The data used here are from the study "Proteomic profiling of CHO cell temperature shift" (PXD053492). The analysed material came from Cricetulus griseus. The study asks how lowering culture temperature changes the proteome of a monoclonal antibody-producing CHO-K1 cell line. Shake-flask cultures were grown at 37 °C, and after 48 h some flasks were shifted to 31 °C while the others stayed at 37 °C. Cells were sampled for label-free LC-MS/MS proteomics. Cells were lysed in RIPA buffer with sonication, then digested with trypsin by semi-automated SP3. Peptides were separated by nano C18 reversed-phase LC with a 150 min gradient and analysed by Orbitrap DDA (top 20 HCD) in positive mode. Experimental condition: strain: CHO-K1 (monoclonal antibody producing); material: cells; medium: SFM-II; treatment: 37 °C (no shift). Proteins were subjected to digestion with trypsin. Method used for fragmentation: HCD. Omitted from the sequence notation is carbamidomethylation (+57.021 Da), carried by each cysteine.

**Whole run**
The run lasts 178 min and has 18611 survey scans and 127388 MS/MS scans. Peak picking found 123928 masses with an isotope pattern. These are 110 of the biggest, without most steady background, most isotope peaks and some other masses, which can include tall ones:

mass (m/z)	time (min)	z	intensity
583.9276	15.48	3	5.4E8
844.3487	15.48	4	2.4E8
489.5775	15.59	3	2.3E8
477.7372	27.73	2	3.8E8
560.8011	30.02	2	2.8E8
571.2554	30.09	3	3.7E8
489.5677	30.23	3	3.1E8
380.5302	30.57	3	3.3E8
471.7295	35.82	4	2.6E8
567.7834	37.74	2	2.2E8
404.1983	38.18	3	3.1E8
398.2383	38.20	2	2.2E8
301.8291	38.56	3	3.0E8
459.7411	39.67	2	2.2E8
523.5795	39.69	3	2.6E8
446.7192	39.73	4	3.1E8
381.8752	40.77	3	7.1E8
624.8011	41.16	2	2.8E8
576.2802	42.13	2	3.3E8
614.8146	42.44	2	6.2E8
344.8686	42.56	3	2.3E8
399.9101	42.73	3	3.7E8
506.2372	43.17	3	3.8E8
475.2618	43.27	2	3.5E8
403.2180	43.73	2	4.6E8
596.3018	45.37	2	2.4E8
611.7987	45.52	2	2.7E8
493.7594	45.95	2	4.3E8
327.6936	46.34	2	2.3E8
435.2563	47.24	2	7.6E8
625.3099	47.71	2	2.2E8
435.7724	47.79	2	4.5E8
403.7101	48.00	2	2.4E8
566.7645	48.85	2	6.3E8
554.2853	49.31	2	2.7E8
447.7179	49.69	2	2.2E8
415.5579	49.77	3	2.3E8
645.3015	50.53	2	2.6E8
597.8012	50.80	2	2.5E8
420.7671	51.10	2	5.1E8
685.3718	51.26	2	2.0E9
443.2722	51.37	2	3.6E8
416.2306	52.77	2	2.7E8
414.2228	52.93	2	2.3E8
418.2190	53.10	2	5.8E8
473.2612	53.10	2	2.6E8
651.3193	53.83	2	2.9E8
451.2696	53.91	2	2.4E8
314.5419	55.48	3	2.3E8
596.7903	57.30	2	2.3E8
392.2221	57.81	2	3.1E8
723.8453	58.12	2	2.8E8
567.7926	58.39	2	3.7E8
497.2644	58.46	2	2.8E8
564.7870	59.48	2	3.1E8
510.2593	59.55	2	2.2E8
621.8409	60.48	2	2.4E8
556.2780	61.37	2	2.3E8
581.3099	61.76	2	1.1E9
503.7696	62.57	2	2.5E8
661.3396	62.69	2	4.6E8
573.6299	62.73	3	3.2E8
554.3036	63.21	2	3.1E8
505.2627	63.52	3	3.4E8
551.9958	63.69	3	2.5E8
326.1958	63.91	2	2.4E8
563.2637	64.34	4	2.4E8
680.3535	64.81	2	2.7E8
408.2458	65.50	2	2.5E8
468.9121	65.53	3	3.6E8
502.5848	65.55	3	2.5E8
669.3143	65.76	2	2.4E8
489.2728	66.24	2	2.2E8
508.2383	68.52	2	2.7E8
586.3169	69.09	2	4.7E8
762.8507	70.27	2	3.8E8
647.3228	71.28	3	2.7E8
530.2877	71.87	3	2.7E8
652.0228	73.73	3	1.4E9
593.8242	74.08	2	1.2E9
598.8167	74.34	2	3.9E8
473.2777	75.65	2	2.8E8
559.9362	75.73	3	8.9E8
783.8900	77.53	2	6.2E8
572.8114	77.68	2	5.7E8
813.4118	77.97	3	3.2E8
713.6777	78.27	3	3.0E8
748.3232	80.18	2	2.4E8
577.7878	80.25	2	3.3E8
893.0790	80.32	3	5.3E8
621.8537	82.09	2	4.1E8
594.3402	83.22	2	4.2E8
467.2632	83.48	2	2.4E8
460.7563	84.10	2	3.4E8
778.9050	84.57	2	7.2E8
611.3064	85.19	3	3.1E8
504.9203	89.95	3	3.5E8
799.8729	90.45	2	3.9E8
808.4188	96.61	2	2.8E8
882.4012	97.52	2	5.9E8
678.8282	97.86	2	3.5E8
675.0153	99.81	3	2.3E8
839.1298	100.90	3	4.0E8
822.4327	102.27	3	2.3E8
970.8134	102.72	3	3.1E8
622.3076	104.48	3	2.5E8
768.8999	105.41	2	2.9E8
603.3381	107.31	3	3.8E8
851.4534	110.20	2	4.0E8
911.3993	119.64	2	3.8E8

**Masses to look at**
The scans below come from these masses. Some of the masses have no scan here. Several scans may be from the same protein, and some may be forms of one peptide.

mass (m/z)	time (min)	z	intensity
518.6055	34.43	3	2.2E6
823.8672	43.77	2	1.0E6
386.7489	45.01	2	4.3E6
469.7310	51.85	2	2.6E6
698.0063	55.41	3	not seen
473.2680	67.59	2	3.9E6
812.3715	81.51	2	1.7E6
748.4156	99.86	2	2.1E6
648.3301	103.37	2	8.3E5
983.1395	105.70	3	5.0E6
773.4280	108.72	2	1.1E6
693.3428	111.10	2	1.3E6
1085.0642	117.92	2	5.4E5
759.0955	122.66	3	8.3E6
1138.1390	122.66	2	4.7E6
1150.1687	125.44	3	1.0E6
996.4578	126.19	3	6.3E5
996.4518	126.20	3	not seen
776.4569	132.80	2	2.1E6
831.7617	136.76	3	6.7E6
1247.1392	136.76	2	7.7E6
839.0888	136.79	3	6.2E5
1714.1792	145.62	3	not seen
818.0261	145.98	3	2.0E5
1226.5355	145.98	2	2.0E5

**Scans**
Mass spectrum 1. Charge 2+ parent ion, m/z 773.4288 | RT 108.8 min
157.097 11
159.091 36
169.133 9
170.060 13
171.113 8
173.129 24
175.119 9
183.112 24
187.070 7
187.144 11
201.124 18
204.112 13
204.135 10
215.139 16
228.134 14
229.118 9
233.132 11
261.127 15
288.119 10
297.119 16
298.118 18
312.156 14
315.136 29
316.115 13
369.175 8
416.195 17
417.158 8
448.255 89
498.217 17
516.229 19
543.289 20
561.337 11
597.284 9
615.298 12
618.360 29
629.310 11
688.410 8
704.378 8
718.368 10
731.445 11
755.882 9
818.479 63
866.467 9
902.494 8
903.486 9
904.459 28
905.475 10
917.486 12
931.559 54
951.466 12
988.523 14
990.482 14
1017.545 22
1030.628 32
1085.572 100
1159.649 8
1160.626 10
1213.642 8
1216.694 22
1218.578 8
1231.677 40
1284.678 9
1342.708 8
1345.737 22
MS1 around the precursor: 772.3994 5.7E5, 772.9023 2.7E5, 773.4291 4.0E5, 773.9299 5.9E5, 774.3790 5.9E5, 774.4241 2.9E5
Plausible peptides:
#1 VTEGEVISLGLPFGK (confidence 0.99)
Source protein: Polypyrimidine tract-binding protein 1 (LOC113838085, A0A8C2LBW3)
Peaks accounted for:
171.113 LG internal
173.129 a2
183.112 b2-H2O
187.070 EG internal
201.124 b2
204.135 y2
229.118 EV internal
288.119 TEG internal
312.156 b3-H2O
316.115 EGE internal
369.175 b4-H2O
417.158 TEGE internal
448.255 y4
498.217 b5-H2O
516.229 b5
561.337 y5
597.284 b6-H2O
615.298 b6
618.360 y6
731.445 y7
818.479 y8
931.559 y9
1030.628 y10
1216.694 y12
1345.737 y13

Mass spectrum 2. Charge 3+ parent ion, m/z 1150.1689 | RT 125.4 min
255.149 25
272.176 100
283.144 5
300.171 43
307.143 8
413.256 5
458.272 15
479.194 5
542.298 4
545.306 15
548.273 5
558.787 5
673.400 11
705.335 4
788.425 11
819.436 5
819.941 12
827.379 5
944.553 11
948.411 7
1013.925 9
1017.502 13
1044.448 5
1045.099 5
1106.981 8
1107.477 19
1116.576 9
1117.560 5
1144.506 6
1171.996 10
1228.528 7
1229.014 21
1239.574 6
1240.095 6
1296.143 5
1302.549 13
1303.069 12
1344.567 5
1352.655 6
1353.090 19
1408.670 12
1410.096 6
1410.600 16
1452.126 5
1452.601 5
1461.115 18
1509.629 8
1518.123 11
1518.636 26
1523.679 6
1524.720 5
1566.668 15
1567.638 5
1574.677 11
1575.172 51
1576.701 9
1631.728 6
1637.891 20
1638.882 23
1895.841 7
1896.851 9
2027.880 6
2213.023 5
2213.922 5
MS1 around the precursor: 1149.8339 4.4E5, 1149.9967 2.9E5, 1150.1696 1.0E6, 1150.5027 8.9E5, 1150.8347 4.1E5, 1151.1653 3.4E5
Plausible peptides:
#1 WILDTDTFN[+0.9840]EWMNEEDYEVNDDKSPVSR (confidence 0.50)
#2 WILDTDTFNEWMN[+0.9840]EEDYEVNDDKSPVSR (confidence 0.20)
#3 another sequence or form (confidence 0.30)
Source protein: SWI/SNF complex subunit SMARCC2 isoform X20 (Smarcc2, A0A9J7J9G1), if the peptide is right
Peaks accounted for (first sequence):
272.176 a2
300.171 b2
413.256 b3
458.272 y4
545.306 y5
558.787 y10++
673.400 y6
788.425 y7
827.379 b7-H2O
948.411 y16++
1013.925 y17++
1017.502 y9
1106.981 y18++
1107.477 y18++ iso1
1116.576 y10
1144.506 prec-NH3+++
1229.014 y20++
1302.549 y21++
1344.567 y22-NH3++
1353.090 y22++
1408.670 y12
1410.600 y23++
1452.126 y24-H2O++
1452.601 b23++
1461.115 y24++
1509.629 y25-H2O++
1518.636 y25++
1523.679 y13
1566.668 y26-NH3++
1575.172 y26++
1631.728 y27++
1895.841 y16
1896.851 y16 iso1

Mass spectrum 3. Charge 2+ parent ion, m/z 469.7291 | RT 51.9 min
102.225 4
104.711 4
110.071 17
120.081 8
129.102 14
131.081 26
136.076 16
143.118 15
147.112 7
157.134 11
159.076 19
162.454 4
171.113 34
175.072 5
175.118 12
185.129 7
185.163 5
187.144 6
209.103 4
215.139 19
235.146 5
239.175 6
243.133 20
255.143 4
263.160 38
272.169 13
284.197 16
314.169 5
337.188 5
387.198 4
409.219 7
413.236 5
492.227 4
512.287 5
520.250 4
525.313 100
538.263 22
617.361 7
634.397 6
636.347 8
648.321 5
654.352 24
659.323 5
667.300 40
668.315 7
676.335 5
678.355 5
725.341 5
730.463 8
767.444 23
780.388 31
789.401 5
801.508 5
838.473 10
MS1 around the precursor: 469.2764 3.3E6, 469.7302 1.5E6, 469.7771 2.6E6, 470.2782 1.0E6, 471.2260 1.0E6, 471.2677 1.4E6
Plausible peptides:
#1 SALEEFSR (confidence 0.99)
Source protein: SWI/SNF complex subunit SMARCC2 isoform X20 (Smarcc2, A0A9J7J9G1)
Peaks accounted for:
120.081 Imm-F
131.081 a2
159.076 b2
175.118 y1
314.169 ALE internal
409.219 y3
520.250 y4-H2O
538.263 y4
667.300 y5
780.388 y6
Apparently also in the isolation window: VAIEPGVPR/2 at m/z 469.28, with b2 171.113, y2 272.169, b3 284.197, b4 413.236, y5 525.313, y6 654.352, y7 767.444, y8 838.473

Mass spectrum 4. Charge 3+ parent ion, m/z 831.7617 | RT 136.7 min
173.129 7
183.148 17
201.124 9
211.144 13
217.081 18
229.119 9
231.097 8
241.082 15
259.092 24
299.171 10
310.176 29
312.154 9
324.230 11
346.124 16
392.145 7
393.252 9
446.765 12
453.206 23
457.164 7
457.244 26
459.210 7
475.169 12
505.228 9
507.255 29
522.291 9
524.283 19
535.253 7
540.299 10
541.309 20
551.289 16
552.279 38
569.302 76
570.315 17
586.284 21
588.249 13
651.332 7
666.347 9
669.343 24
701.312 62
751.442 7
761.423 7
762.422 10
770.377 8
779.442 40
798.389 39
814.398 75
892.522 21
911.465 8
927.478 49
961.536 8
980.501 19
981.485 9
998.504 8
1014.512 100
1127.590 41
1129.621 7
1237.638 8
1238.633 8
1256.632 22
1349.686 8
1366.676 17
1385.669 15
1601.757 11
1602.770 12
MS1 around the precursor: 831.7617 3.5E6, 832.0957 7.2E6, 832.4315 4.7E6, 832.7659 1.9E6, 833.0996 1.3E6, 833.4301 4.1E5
Plausible peptides:
#1 QGLNGVPILSEEELSLLDEFYK (confidence 0.99)
Source protein: Caprin-1 isoform X2 (Caprin1, A0A9J7JVV4)
Peaks accounted for:
173.129 LS-CO internal
183.148 PI-CO internal
201.124 LS internal
211.144 PI internal
217.081 SE internal
229.119 LD internal
231.097 EE-CO internal
241.082 EE-H2O internal
259.092 EE internal
299.171 b3
310.176 y2
346.124 SEE internal
392.145 DEF internal
453.206 b5-NH3
457.244 y3
459.210 LSEE internal
475.169 SEEE internal
505.228 LDEF internal
540.299 PILSE internal
541.309 a6
551.289 b6-H2O
552.279 b6-NH3
569.302 b6
586.284 y4
666.347 b7
669.343 PILSEE internal
701.312 y5
751.442 a8
761.423 b8-H2O
762.422 b8-NH3
779.442 b8
814.398 y6
892.522 b9
927.478 y7
961.536 b10-H2O
1014.512 y8
1127.590 y9
1237.638 b12
1238.633 y10-H2O
1256.632 y10
1366.676 b13
1385.669 y11
1601.757 y13
1602.770 y13 iso1

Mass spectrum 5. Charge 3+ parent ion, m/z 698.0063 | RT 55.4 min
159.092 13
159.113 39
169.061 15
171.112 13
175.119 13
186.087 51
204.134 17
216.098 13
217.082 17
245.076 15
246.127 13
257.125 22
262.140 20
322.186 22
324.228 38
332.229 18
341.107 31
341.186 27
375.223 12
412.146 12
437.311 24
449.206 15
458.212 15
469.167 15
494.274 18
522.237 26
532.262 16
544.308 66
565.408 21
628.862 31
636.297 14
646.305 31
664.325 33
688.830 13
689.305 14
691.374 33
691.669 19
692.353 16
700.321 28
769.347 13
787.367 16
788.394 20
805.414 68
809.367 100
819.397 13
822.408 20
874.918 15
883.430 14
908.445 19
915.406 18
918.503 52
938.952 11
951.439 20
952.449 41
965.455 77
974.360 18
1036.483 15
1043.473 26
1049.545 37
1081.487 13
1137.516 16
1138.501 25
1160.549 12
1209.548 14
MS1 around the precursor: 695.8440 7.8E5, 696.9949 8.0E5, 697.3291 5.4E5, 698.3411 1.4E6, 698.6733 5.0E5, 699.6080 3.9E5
Plausible peptides:
#1 TPQQSSASQQMLNFPDKGK (confidence 0.99)
Source protein: SWI/SNF complex subunit SMARCC2 isoform X20 (Smarcc2, A0A9J7J9G1)
Peaks accounted for:
171.112 a2
204.134 y2
332.229 y3
544.308 y5
664.325 y18+++
691.374 y6
700.321 b7
769.347 b8-H2O
787.367 b8
788.394 y7-NH3
805.414 y7
819.397 y15++
874.918 y16-NH3++
883.430 y16++
915.406 b9
918.503 y8
938.952 y17-NH3++
1043.473 b10
1049.545 y9
Apparently also in the isolation window: ANAGEESVM[+15.9949]NLDK/2 at m/z 697.31, with b2 186.087, b3 257.125, y2 262.140, y3 375.223, y5 636.297, y8 951.439

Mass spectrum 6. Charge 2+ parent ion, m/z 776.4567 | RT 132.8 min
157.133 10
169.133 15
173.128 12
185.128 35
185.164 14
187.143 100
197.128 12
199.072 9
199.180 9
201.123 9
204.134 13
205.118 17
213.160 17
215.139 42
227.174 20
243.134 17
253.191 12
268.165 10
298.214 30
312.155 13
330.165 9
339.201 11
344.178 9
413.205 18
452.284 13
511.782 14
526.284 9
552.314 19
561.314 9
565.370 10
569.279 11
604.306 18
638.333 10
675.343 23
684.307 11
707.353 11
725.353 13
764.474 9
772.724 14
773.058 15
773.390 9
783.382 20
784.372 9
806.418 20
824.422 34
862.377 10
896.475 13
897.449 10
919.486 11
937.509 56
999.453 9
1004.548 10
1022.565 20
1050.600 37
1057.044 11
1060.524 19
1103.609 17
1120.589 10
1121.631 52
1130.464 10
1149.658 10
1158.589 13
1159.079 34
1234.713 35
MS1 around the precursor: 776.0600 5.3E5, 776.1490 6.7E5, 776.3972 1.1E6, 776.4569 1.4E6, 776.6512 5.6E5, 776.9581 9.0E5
Plausible peptides:
#1 IAIPGLAGAGNSVLLVS (confidence 0.99)
Source protein: Polypyrimidine tract-binding protein 1 (LOC113838085, A0A8C2LBW3)
Peaks accounted for:
157.133 a2
185.128 b2
205.118 y2
268.165 IPG internal
298.214 b3
339.201 AIPG internal
452.284 b5
565.370 b6
764.474 b9
1004.548 b12-H2O
1022.565 b12
1103.609 b13-H2O
1121.631 b13
1234.713 b14

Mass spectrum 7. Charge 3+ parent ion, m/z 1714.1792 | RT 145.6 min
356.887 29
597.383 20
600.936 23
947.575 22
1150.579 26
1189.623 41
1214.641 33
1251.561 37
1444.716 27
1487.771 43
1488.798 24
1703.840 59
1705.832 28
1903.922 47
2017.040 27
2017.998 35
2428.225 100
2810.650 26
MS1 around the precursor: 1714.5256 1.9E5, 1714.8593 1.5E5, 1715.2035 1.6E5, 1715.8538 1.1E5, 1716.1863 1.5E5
Plausible peptides: none found

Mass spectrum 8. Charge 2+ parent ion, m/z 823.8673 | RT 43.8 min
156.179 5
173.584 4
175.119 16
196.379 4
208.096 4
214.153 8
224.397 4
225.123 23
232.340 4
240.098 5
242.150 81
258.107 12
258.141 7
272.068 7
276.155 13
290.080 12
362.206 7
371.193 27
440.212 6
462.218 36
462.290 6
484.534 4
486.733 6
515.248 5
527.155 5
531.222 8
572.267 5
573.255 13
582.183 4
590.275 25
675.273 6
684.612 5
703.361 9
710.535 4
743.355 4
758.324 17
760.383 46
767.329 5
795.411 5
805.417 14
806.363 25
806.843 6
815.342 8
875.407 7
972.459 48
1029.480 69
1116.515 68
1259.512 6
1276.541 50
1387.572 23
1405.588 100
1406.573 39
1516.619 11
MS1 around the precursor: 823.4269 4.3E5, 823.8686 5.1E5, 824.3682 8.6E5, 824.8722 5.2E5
Plausible peptides:
#1 LQECSGPDGLQGEEK (confidence 0.99)
Source protein: Protein kintoun (Dnaaf2, A0A8C2M3E8)
Peaks accounted for:
214.153 a2
225.123 b2-NH3
240.098 QE-H2O internal
242.150 b2
258.107 QE internal
258.141 y2-H2O
272.068 EC-H2O internal
276.155 y2
290.080 EC internal
371.193 b3
462.218 y4
486.733 y9++
515.248 y10++
531.222 b4
572.267 y5-H2O
573.255 y5-NH3
590.275 y5
675.273 b6
703.361 y6
743.355 y7-NH3
758.324 y14-H2O++
760.383 y7
767.329 y14++
875.407 y8
972.459 y9
1029.480 y10
1116.515 y11
1259.512 y12-NH3
1276.541 y12
1387.572 y13-H2O
1405.588 y13
1516.619 y14-NH3

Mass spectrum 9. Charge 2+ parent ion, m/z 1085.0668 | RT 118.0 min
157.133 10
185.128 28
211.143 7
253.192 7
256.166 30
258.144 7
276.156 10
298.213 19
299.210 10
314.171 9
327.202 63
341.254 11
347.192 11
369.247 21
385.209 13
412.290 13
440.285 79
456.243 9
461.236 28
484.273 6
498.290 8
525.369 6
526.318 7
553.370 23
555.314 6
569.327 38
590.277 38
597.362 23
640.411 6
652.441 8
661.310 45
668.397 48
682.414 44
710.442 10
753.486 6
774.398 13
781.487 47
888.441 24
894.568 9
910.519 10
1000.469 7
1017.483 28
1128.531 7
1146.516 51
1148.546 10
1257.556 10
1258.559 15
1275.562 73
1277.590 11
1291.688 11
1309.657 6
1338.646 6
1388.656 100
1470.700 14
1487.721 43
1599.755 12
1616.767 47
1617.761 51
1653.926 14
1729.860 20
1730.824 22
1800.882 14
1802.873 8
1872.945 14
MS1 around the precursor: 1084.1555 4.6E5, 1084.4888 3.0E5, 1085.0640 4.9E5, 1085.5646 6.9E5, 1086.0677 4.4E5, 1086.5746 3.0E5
Plausible peptides:
#1 IAIAALEVLEEENLAENAEK (confidence 0.99)
Source protein: Ornithine aminotransferase (Oat, G3HVE0)
Peaks accounted for:
157.133 a2
185.128 b2
256.166 AIA internal
258.144 y2-H2O
276.156 y2
298.213 b3
314.171 ALE internal
327.202 AIAA internal
341.254 a4
347.192 y3
369.247 b4
385.209 AALE internal
412.290 a5
440.285 b5
461.236 y4
553.370 b6
590.277 y5
661.310 y6
682.414 b7
753.486 a8
774.398 y7
781.487 b8
888.441 y8
894.568 b9
1000.469 y9-NH3
1017.483 y9
1146.516 y10
1257.556 y11-H2O
1258.559 y11-NH3
1275.562 y11
1388.656 y12
1470.700 y13-NH3
1487.721 y13
1599.755 y14-NH3
1616.767 y14
1617.761 y14 iso1
1729.860 y15
1800.882 y16

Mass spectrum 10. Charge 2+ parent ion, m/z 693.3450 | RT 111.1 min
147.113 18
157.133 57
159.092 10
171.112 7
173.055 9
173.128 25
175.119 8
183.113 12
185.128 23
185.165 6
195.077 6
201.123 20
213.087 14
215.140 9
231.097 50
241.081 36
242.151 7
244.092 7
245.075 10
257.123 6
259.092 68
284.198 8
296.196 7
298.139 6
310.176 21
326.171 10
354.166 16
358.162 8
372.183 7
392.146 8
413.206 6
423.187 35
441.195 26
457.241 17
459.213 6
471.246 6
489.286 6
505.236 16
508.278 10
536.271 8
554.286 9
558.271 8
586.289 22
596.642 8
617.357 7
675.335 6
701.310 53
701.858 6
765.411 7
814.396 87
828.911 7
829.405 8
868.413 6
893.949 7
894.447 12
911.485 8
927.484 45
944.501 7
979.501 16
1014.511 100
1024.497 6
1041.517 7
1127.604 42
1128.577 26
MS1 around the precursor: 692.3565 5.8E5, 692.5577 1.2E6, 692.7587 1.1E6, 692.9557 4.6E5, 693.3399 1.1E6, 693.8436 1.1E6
Against scan 4, this peptide measures about 1107.59 Da lighter. Shared peaks include that scan's y2, y3, y4, y5, y6, y7, y8 and y9. Shifted by that mass: that scan's b13 to 259.092 (b2 here).
Plausible peptides:
#1 EELSLLDEFYK (confidence 0.99)
Source protein: Caprin-1 isoform X2 (Caprin1, A0A9J7JVV4)
Peaks accounted for:
147.113 y1
173.128 LS-CO internal
183.113 LS-H2O internal
201.123 LS internal
231.097 a2
241.081 b2-H2O
245.075 DE internal
259.092 b2
310.176 y2
354.166 b3-H2O
358.162 LDE internal
372.183 b3
392.146 DEF internal
441.195 b4-H2O
457.241 y3
459.213 b4
471.246 LLDE internal
554.286 b5-H2O
586.289 y4
701.310 y5
814.396 y6
927.484 y7
1014.511 y8
1127.604 y9

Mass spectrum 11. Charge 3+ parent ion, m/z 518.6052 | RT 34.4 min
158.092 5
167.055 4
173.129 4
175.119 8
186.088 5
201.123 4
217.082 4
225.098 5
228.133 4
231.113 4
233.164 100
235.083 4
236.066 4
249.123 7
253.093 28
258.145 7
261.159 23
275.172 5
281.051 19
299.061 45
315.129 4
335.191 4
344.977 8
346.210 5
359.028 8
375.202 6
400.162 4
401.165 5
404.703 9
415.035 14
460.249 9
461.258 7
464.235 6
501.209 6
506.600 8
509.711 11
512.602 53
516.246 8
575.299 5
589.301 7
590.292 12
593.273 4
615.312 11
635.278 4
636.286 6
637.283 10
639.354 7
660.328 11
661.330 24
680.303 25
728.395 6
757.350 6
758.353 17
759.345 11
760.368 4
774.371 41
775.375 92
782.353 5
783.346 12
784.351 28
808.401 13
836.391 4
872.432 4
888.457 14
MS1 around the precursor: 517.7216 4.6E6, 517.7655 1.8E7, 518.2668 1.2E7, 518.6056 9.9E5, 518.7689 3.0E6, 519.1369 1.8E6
Plausible peptides:
#1 EFKEVLKSEETSK (confidence 0.99)
Source protein: Ubiquitin-conjugating enzyme E2 K (Ube2k, G3IBF7)
Peaks accounted for:
249.123 a2
335.191 y3
404.703 y7++
464.235 y4
512.602 prec-H2O+++
516.246 b4-H2O
575.299 y10++
593.273 y5
615.312 b5-H2O
639.354 y11++
680.303 y6
728.395 b6-H2O
808.401 y7
Apparently also in the isolation window: FLNAENAQK/2 at m/z 517.77, with b2 261.159, y2 275.172, b3 375.202, y4 460.249, y6 660.328, y7 774.371

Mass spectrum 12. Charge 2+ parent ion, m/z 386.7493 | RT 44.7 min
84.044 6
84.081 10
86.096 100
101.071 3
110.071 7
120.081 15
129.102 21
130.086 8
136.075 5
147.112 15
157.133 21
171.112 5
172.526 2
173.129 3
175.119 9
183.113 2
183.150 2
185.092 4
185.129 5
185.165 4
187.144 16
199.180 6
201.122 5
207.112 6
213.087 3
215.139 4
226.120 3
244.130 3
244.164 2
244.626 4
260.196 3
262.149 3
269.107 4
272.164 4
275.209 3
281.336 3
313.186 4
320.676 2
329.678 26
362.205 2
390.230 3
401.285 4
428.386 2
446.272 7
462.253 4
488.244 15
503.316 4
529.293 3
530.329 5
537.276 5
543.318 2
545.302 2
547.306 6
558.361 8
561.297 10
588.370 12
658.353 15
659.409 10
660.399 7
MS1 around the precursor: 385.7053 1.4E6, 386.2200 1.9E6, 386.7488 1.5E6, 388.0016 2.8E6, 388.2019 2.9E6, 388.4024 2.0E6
Plausible peptides:
#1 LGVIDKK (confidence 0.95)
Source protein: Caprin-1 isoform X2 (Caprin1, A0A9J7JVV4)
Peaks accounted for:
84.081 Imm-K-NH3
86.096 Imm-L/I
129.102 y1-H2O
130.086 y1-NH3
147.112 y1
171.112 b2
275.209 y2
390.230 y3
503.316 y4
659.409 y6

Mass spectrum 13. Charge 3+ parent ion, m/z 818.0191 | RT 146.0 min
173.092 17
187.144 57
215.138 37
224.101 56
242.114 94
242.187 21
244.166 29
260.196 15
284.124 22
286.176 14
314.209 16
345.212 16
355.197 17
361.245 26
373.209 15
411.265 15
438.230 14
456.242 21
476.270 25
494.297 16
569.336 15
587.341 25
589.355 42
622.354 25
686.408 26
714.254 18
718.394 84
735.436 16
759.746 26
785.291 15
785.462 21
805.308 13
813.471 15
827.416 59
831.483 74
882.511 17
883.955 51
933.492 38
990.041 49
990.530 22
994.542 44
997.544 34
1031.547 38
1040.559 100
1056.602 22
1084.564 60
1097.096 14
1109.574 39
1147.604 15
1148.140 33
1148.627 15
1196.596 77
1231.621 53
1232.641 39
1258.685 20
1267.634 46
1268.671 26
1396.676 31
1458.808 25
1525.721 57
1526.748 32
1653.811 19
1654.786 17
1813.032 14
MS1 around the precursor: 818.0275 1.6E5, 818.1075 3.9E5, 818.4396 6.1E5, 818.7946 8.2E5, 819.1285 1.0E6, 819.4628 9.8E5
Plausible peptides:
#1 EDDPGEAASMSMFSDFLQSFLK (confidence 0.90)
Source protein: Nuclear pore complex protein (Nup107, G3GY25)
Peaks accounted for:
242.187 y2-H2O
260.196 y2
494.297 y4
622.354 y5
714.254 b7
735.436 y6
785.291 b8
882.511 y7
1084.564 y9
1231.621 y10

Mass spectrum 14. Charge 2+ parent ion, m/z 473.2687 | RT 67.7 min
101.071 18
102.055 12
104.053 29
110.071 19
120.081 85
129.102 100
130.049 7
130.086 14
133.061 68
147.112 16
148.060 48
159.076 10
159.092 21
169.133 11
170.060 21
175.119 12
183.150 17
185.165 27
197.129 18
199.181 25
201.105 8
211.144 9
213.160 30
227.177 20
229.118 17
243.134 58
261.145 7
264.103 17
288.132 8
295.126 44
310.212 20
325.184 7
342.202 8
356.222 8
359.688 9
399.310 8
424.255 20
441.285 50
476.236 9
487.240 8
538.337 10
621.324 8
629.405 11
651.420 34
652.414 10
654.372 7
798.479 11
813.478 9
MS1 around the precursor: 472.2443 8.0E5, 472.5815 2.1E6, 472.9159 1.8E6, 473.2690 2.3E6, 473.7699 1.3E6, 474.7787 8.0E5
Plausible peptides: unidentified

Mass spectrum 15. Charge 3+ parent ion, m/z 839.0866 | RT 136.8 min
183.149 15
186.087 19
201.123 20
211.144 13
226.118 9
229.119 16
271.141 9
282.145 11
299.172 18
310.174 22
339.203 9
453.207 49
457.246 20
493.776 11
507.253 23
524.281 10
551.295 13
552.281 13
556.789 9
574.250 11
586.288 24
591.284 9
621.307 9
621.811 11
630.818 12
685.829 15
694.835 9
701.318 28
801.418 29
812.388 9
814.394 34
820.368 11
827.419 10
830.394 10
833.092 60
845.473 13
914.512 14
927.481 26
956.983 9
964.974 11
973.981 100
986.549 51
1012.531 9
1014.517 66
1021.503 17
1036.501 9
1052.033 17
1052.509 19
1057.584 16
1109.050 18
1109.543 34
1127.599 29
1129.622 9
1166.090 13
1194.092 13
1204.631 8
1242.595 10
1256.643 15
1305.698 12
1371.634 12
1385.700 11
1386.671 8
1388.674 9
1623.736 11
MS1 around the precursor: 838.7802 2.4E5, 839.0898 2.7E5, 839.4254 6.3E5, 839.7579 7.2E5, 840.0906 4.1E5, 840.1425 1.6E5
Relative to scan 4, the neutral mass is about 21.97 Da heavier. Recurring here: that scan's y4, y5, y6, y7, y8, y9, y10 and y11. Moved by the same mass: that scan's b13 to 1388.674, y13 to 1623.736.
Plausible peptides:
#1 QGLNGVPILSEEELSLLDEFYK with a sodium ion in place of a proton (+21.982 Da); the site is not settled (confidence 0.90)
Source protein: Caprin-1 isoform X2 (Caprin1, A0A9J7JVV4)
Peaks accounted for:
183.149 PI-CO internal
186.087 b2
201.123 LS internal
211.144 PI internal
229.119 LD internal
271.141 NGV internal
282.145 b3-NH3
299.172 b3
310.174 y2
453.207 b5-NH3
457.246 y3
551.295 b6-H2O
552.281 b6-NH3
586.288 y4
701.318 y5
812.388 y13++
814.394 y6
833.092 prec-H2O+++
927.481 y7
964.974 y16-H2O++
973.981 y16++
1014.517 y8
1052.033 y18++
1109.050 y19++
1109.543 y19++ iso1
1127.599 y9
1194.092 y21++
1242.595 b12-NH3
1256.643 y10
1371.634 b13-NH3
1385.700 y11
1388.674 b13
1623.736 y13

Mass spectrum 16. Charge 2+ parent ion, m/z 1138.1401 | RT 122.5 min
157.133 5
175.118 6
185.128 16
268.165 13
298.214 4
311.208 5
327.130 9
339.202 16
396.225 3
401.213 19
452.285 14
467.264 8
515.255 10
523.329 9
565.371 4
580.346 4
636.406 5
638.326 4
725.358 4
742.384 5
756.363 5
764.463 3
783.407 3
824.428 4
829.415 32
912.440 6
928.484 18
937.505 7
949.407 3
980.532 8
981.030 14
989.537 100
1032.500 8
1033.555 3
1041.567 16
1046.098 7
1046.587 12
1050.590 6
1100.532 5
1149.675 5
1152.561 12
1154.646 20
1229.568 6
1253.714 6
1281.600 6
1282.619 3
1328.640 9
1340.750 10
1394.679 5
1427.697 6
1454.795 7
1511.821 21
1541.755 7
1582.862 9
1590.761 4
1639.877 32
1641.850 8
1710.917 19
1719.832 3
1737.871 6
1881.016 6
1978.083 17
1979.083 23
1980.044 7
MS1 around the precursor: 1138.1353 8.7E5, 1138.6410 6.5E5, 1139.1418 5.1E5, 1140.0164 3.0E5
Compared with scan 6, the neutral mass is about 723.37 Da heavier. The peaks in common include that scan's b2, b3, b5, b6 and b9. Shifted by that mass: that scan's y2 to 928.484 (y8 here).
Plausible peptides:
#1 IAIPGLAGAGNSVLLVSNLNPER (confidence 0.99)
Source protein: Polypyrimidine tract-binding protein 1 (LOC113838085, A0A8C2LBW3)
Peaks accounted for:
157.133 a2
175.118 y1
185.128 b2
268.165 IPG internal
298.214 b3
339.202 AIPG internal
396.225 PGLAG internal
401.213 y3
452.285 b5
467.264 PGLAGA internal
515.255 y4
565.371 b6
636.406 b7
725.358 y6-NH3
742.384 y6
764.463 b9
783.407 y15-NH3++
829.415 y7
928.484 y8
980.532 y20-H2O++
981.030 y20-NH3++
989.537 y20++
1041.567 y9
1154.646 y10
1253.714 y11
1340.750 y12
1454.795 y13
1511.821 y14
1582.862 y15
1639.877 y16
1710.917 y17
1881.016 y19
1978.083 y20
1979.083 y20 iso1

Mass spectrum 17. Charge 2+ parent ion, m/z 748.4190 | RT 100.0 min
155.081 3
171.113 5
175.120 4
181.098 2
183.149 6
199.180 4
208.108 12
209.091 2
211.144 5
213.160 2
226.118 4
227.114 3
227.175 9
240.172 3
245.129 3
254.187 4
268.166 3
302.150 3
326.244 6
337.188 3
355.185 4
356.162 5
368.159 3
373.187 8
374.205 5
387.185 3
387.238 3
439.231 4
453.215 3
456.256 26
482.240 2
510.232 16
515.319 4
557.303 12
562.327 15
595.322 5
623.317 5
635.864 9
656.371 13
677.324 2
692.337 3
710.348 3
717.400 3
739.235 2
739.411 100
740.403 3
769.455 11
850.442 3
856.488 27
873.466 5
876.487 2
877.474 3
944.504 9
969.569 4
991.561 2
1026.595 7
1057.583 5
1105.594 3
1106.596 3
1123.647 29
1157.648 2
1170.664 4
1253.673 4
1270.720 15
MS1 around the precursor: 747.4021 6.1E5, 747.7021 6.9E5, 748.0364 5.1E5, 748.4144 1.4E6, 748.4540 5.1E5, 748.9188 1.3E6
Plausible peptides:
#1 QPFPGLSLVTPPSR (confidence 0.99)
Source protein: Nuclear pore complex protein (Nup107, G3GY25)
Peaks accounted for:
155.081 PG internal
171.113 GL internal
175.120 y1
208.108 b2-H2O
209.091 b2-NH3
213.160 LV internal
226.118 b2
245.129 PF internal
268.166 PGL internal
302.150 FPG internal
356.162 b3-NH3
373.187 b3
439.231 y4-NH3
453.215 b4-NH3
456.256 y4
510.232 b5-NH3
557.303 y5
562.327 y11++
623.317 b6-NH3
635.864 y12++
656.371 y6
710.348 b7-NH3
739.411 prec-H2O++
769.455 y7
856.488 y8
969.569 y9
1026.595 y10
1123.647 y11
1270.720 y12

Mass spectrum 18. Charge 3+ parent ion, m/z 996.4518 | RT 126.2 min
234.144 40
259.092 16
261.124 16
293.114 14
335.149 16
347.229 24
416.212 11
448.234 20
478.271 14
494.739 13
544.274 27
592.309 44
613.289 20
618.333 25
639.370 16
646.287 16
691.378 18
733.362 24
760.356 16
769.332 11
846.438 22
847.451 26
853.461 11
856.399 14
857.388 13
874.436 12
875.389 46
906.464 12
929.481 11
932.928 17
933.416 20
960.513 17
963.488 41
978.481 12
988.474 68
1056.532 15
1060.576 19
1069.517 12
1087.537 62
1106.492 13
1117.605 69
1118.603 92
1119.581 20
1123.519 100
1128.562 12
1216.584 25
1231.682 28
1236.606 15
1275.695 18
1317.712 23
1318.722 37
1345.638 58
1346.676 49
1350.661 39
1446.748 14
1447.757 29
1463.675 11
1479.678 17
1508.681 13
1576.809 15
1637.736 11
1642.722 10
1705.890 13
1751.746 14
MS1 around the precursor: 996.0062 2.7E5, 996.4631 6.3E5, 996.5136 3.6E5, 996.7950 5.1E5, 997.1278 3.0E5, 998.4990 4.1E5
Plausible peptides:
#1 HSSTTVFDLVEEYENICGSQVNMLSK (confidence 0.90)
Source protein: Nuclear pore complex protein (Nup107, G3GY25)
Peaks accounted for:
234.144 y2
259.092 EE internal
293.114 EY internal
347.229 y3
478.271 y4
494.739 b9++
544.274 b10++
592.309 y5
613.289 b6
691.378 y6
760.356 b7
857.388 b8-H2O
875.389 b8
906.464 y8
932.928 b16++
963.488 y9
988.474 b9
1069.517 b10-H2O
1087.537 b10
1106.492 y10-NH3
1123.519 y10
1216.584 b11
1236.606 y11
1345.638 b12
1350.661 y12
1479.678 y13
1508.681 b13
1637.736 b14
1751.746 b15

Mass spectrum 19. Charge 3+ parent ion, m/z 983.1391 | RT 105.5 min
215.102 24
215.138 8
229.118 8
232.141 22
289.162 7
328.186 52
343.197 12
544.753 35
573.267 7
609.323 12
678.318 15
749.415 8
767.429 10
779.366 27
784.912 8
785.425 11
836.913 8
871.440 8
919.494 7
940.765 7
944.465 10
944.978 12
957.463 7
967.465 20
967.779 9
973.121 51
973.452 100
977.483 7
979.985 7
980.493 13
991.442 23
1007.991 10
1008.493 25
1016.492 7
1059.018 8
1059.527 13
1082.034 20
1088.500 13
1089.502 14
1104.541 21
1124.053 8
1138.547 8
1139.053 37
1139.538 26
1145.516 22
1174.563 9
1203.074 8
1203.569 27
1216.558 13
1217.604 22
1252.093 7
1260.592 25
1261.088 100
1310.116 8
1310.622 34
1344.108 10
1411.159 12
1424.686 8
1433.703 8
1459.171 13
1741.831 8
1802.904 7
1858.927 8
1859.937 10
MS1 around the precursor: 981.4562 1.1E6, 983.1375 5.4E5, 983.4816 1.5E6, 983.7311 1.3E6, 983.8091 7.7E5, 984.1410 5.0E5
Plausible peptides:
#1 VDLVDENFTELRGEIAGPPDTPYEGGR isolated at M+1 (confidence 0.85)
#2 another sequence or form (confidence 0.15)
Source protein: Ubiquitin-conjugating enzyme E2 K (Ube2k, G3IBF7)
Peaks accounted for:
215.102 b2
229.118 DL internal
232.141 y2
289.162 y3
328.186 b3
544.753 y10++
573.267 y11++
678.318 y6
779.366 y7
957.463 y18++
991.442 y9
1007.991 y19++
1008.493 y19++ iso1
1088.500 y10
1089.502 y10 iso1
1138.547 y21++
1139.053 y21++ iso1
1145.516 y11
1174.563 b22-H2O++
1203.074 y22++
1203.569 y22++ iso1
1216.558 y12
1260.592 y23++
1261.088 y23++ iso1
1310.116 y24++
1310.622 y24++ iso1
1858.927 b17
1859.937 b17 iso1

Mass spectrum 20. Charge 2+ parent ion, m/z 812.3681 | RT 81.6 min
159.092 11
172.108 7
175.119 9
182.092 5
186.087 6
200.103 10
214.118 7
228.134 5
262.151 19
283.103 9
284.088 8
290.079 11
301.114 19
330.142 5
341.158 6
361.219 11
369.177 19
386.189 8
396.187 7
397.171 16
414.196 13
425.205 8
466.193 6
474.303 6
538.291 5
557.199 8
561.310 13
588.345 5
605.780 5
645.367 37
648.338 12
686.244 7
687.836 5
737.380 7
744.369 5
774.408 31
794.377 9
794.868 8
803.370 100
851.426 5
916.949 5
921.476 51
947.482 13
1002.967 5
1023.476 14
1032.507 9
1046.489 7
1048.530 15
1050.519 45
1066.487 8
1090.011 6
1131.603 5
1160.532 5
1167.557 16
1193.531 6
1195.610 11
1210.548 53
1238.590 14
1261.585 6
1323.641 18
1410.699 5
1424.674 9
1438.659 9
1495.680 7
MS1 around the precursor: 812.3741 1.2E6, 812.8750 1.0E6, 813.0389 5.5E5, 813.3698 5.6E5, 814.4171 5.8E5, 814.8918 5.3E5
Plausible peptides:
#1 QGDLCEFEGNLVSR (confidence 0.90)
Source protein: Mannosyltransferase (Alg12, A0A9J7GRB8)
Peaks accounted for:
175.119 y1
186.087 b2
228.134 NL internal
262.151 y2
283.103 b3-H2O
284.088 b3-NH3
290.079 CE internal
301.114 b3
361.219 y3
396.187 b4-H2O
397.171 b4-NH3
414.196 b4
474.303 y4
557.199 b5-NH3
588.345 y5
605.780 y10++
645.367 y6
686.244 b6-NH3
774.408 y7
803.370 prec-H2O++
921.476 y8
1032.507 y9-H2O
1050.519 y9
1193.531 y10-NH3
1210.548 y10
1323.641 y11
1438.659 y12
1495.680 y13
Apparently also in the isolation window: VNSGAFTGEISPGM[+15.9949]IK/2 at m/z 812.41, with b2 214.118, y6 648.338, y9 947.482, y10 1048.530, y14 1410.699

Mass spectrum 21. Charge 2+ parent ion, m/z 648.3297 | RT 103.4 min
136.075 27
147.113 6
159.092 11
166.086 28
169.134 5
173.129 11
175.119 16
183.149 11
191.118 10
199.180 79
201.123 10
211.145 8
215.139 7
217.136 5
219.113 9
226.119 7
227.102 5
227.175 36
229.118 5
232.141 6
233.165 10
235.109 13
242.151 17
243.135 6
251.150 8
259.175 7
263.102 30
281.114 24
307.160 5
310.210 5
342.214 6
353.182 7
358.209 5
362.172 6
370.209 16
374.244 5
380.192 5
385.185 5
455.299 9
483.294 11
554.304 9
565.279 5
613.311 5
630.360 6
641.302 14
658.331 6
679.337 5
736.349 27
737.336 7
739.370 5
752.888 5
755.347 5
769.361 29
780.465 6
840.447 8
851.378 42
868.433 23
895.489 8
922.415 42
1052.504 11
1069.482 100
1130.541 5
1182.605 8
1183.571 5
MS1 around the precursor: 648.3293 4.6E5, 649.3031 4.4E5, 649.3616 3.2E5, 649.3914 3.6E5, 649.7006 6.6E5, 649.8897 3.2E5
Plausible peptides:
#1 IIFADGNFWGR (confidence 0.99)
Source protein: Ornithine aminotransferase (Oat, G3HVE0)
Peaks accounted for:
159.092 Imm-W
175.119 y1
191.118 FA-CO internal
199.180 a2
219.113 FA internal
227.175 b2
232.141 y2
374.244 b3
736.349 y6
851.378 y7
922.415 y8
1069.482 y9

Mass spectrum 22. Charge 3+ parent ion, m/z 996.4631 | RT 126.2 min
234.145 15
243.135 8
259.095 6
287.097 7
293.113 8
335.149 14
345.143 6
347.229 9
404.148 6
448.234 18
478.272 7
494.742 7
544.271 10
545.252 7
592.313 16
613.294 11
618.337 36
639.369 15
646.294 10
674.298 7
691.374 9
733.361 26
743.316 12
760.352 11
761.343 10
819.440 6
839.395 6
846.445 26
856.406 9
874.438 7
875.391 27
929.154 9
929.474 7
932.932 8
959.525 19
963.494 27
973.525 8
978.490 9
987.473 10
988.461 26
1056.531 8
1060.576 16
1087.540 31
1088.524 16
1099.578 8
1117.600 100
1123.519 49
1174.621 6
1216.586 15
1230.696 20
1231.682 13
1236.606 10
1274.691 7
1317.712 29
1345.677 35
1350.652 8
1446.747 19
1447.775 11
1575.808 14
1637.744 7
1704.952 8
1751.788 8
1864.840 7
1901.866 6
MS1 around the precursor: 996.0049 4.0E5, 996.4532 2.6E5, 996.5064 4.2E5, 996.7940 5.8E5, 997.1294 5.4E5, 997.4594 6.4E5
The same precursor as scan 18 and at about the same time. Shared peaks include scan 18's y3, y4, y5, y6, y9, y10, y11 and y12.
Plausible peptides:
#1 HSSTTVFDLVEEYENICGSQVNMLSK (confidence 0.99)
Source protein: Nuclear pore complex protein (Nup107, G3GY25)
Peaks accounted for:
234.145 y2
347.229 y3
478.272 y4
494.742 b9++
544.271 b10++
592.313 y5
613.294 b6
691.374 y6
760.352 b7
819.440 y7
875.391 b8
932.932 b16++
963.494 y9
988.461 b9
1087.540 b10
1123.519 y10
1216.586 b11
1236.606 y11
1350.652 y12
1637.744 b14
1751.788 b15
1864.840 b16

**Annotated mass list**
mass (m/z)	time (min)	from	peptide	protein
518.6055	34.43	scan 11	EFKEVLKSEETSK	Ube2k
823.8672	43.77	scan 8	LQECSGPDGLQGEEK	Dnaaf2
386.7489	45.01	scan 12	LGVIDKK	Caprin1
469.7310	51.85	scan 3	SALEEFSR	Smarcc2
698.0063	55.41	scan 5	TPQQSSASQQMLNFPDKGK	Smarcc2
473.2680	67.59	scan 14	not assigned	-
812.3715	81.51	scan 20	QGDLCEFEGNLVSR	Alg12
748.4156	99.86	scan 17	QPFPGLSLVTPPSR	Nup107
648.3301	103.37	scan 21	IIFADGNFWGR	Oat
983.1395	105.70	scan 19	VDLVDENFTELRGEIAGPPDTPYEGGR isolated at M+1	Ube2k
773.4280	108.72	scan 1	VTEGEVISLGLPFGK	Polypyrimidine tract-binding protein 1 (A0A8C2LBW3)
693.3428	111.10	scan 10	EELSLLDEFYK	Caprin1
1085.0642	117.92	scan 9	IAIAALEVLEEENLAENAEK	Oat
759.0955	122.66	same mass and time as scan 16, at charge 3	IAIPGLAGAGNSVLLVSNLNPER	Polypyrimidine tract-binding protein 1 (A0A8C2LBW3)
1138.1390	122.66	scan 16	IAIPGLAGAGNSVLLVSNLNPER	Polypyrimidine tract-binding protein 1 (A0A8C2LBW3)
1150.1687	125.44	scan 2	WILDTDTFN[+0.9840]EWMNEEDYEVNDDKSPVSR (only a guess)	Smarcc2, if the peptide is right
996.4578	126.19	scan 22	HSSTTVFDLVEEYENICGSQVNMLSK	Nup107
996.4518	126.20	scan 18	HSSTTVFDLVEEYENICGSQVNMLSK	Nup107
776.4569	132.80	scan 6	IAIPGLAGAGNSVLLVS	Polypyrimidine tract-binding protein 1 (A0A8C2LBW3)
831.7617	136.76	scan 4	QGLNGVPILSEEELSLLDEFYK	Caprin1
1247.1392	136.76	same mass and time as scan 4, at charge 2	QGLNGVPILSEEELSLLDEFYK	Caprin1
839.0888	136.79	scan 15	QGLNGVPILSEEELSLLDEFYK with a sodium ion in place of a proton (+21.982 Da); the site is not settled	Caprin1
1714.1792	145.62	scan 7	not assigned	-
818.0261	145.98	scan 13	EDDPGEAASMSMFSDFLQSFLK	Nup107
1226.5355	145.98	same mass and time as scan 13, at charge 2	EDDPGEAASMSMFSDFLQSFLK	Nup107

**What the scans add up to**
- Scans 1, 6 and 16: 3 peptides of Polypyrimidine tract-binding protein 1 (LOC113838085, A0A8C2LBW3). These scans cover residues 69-83 and 350-372 of its 555 residues.
- Scans 3 and 5: 2 peptides of SWI/SNF complex subunit SMARCC2 isoform X20 (Smarcc2, A0A9J7J9G1). These scans cover residues 553-571 and 700-707 of its 1214 residues. Scan 2 may belong here too.
- Scans 4, 10, 12 and 15: 3 peptides of Caprin-1 isoform X2 (Caprin1, A0A9J7JVV4). These scans cover residues 56-62 and 168-189 of its 707 residues.
- Scans 9 and 21: 2 peptides of Ornithine aminotransferase (Oat, G3HVE0). These scans cover residues 170-180 and 332-351 of its 439 residues.
- Scans 11 and 19: 2 peptides of Ubiquitin-conjugating enzyme E2 K (Ube2k, G3IBF7). These scans cover residues 12-24 and 29-55 of its 200 residues.
- Scans 13, 17, 18 and 22: 3 peptides of Nuclear pore complex protein (Nup107, G3GY25). These scans cover residues 61-74 and 149-196 of its 931 residues.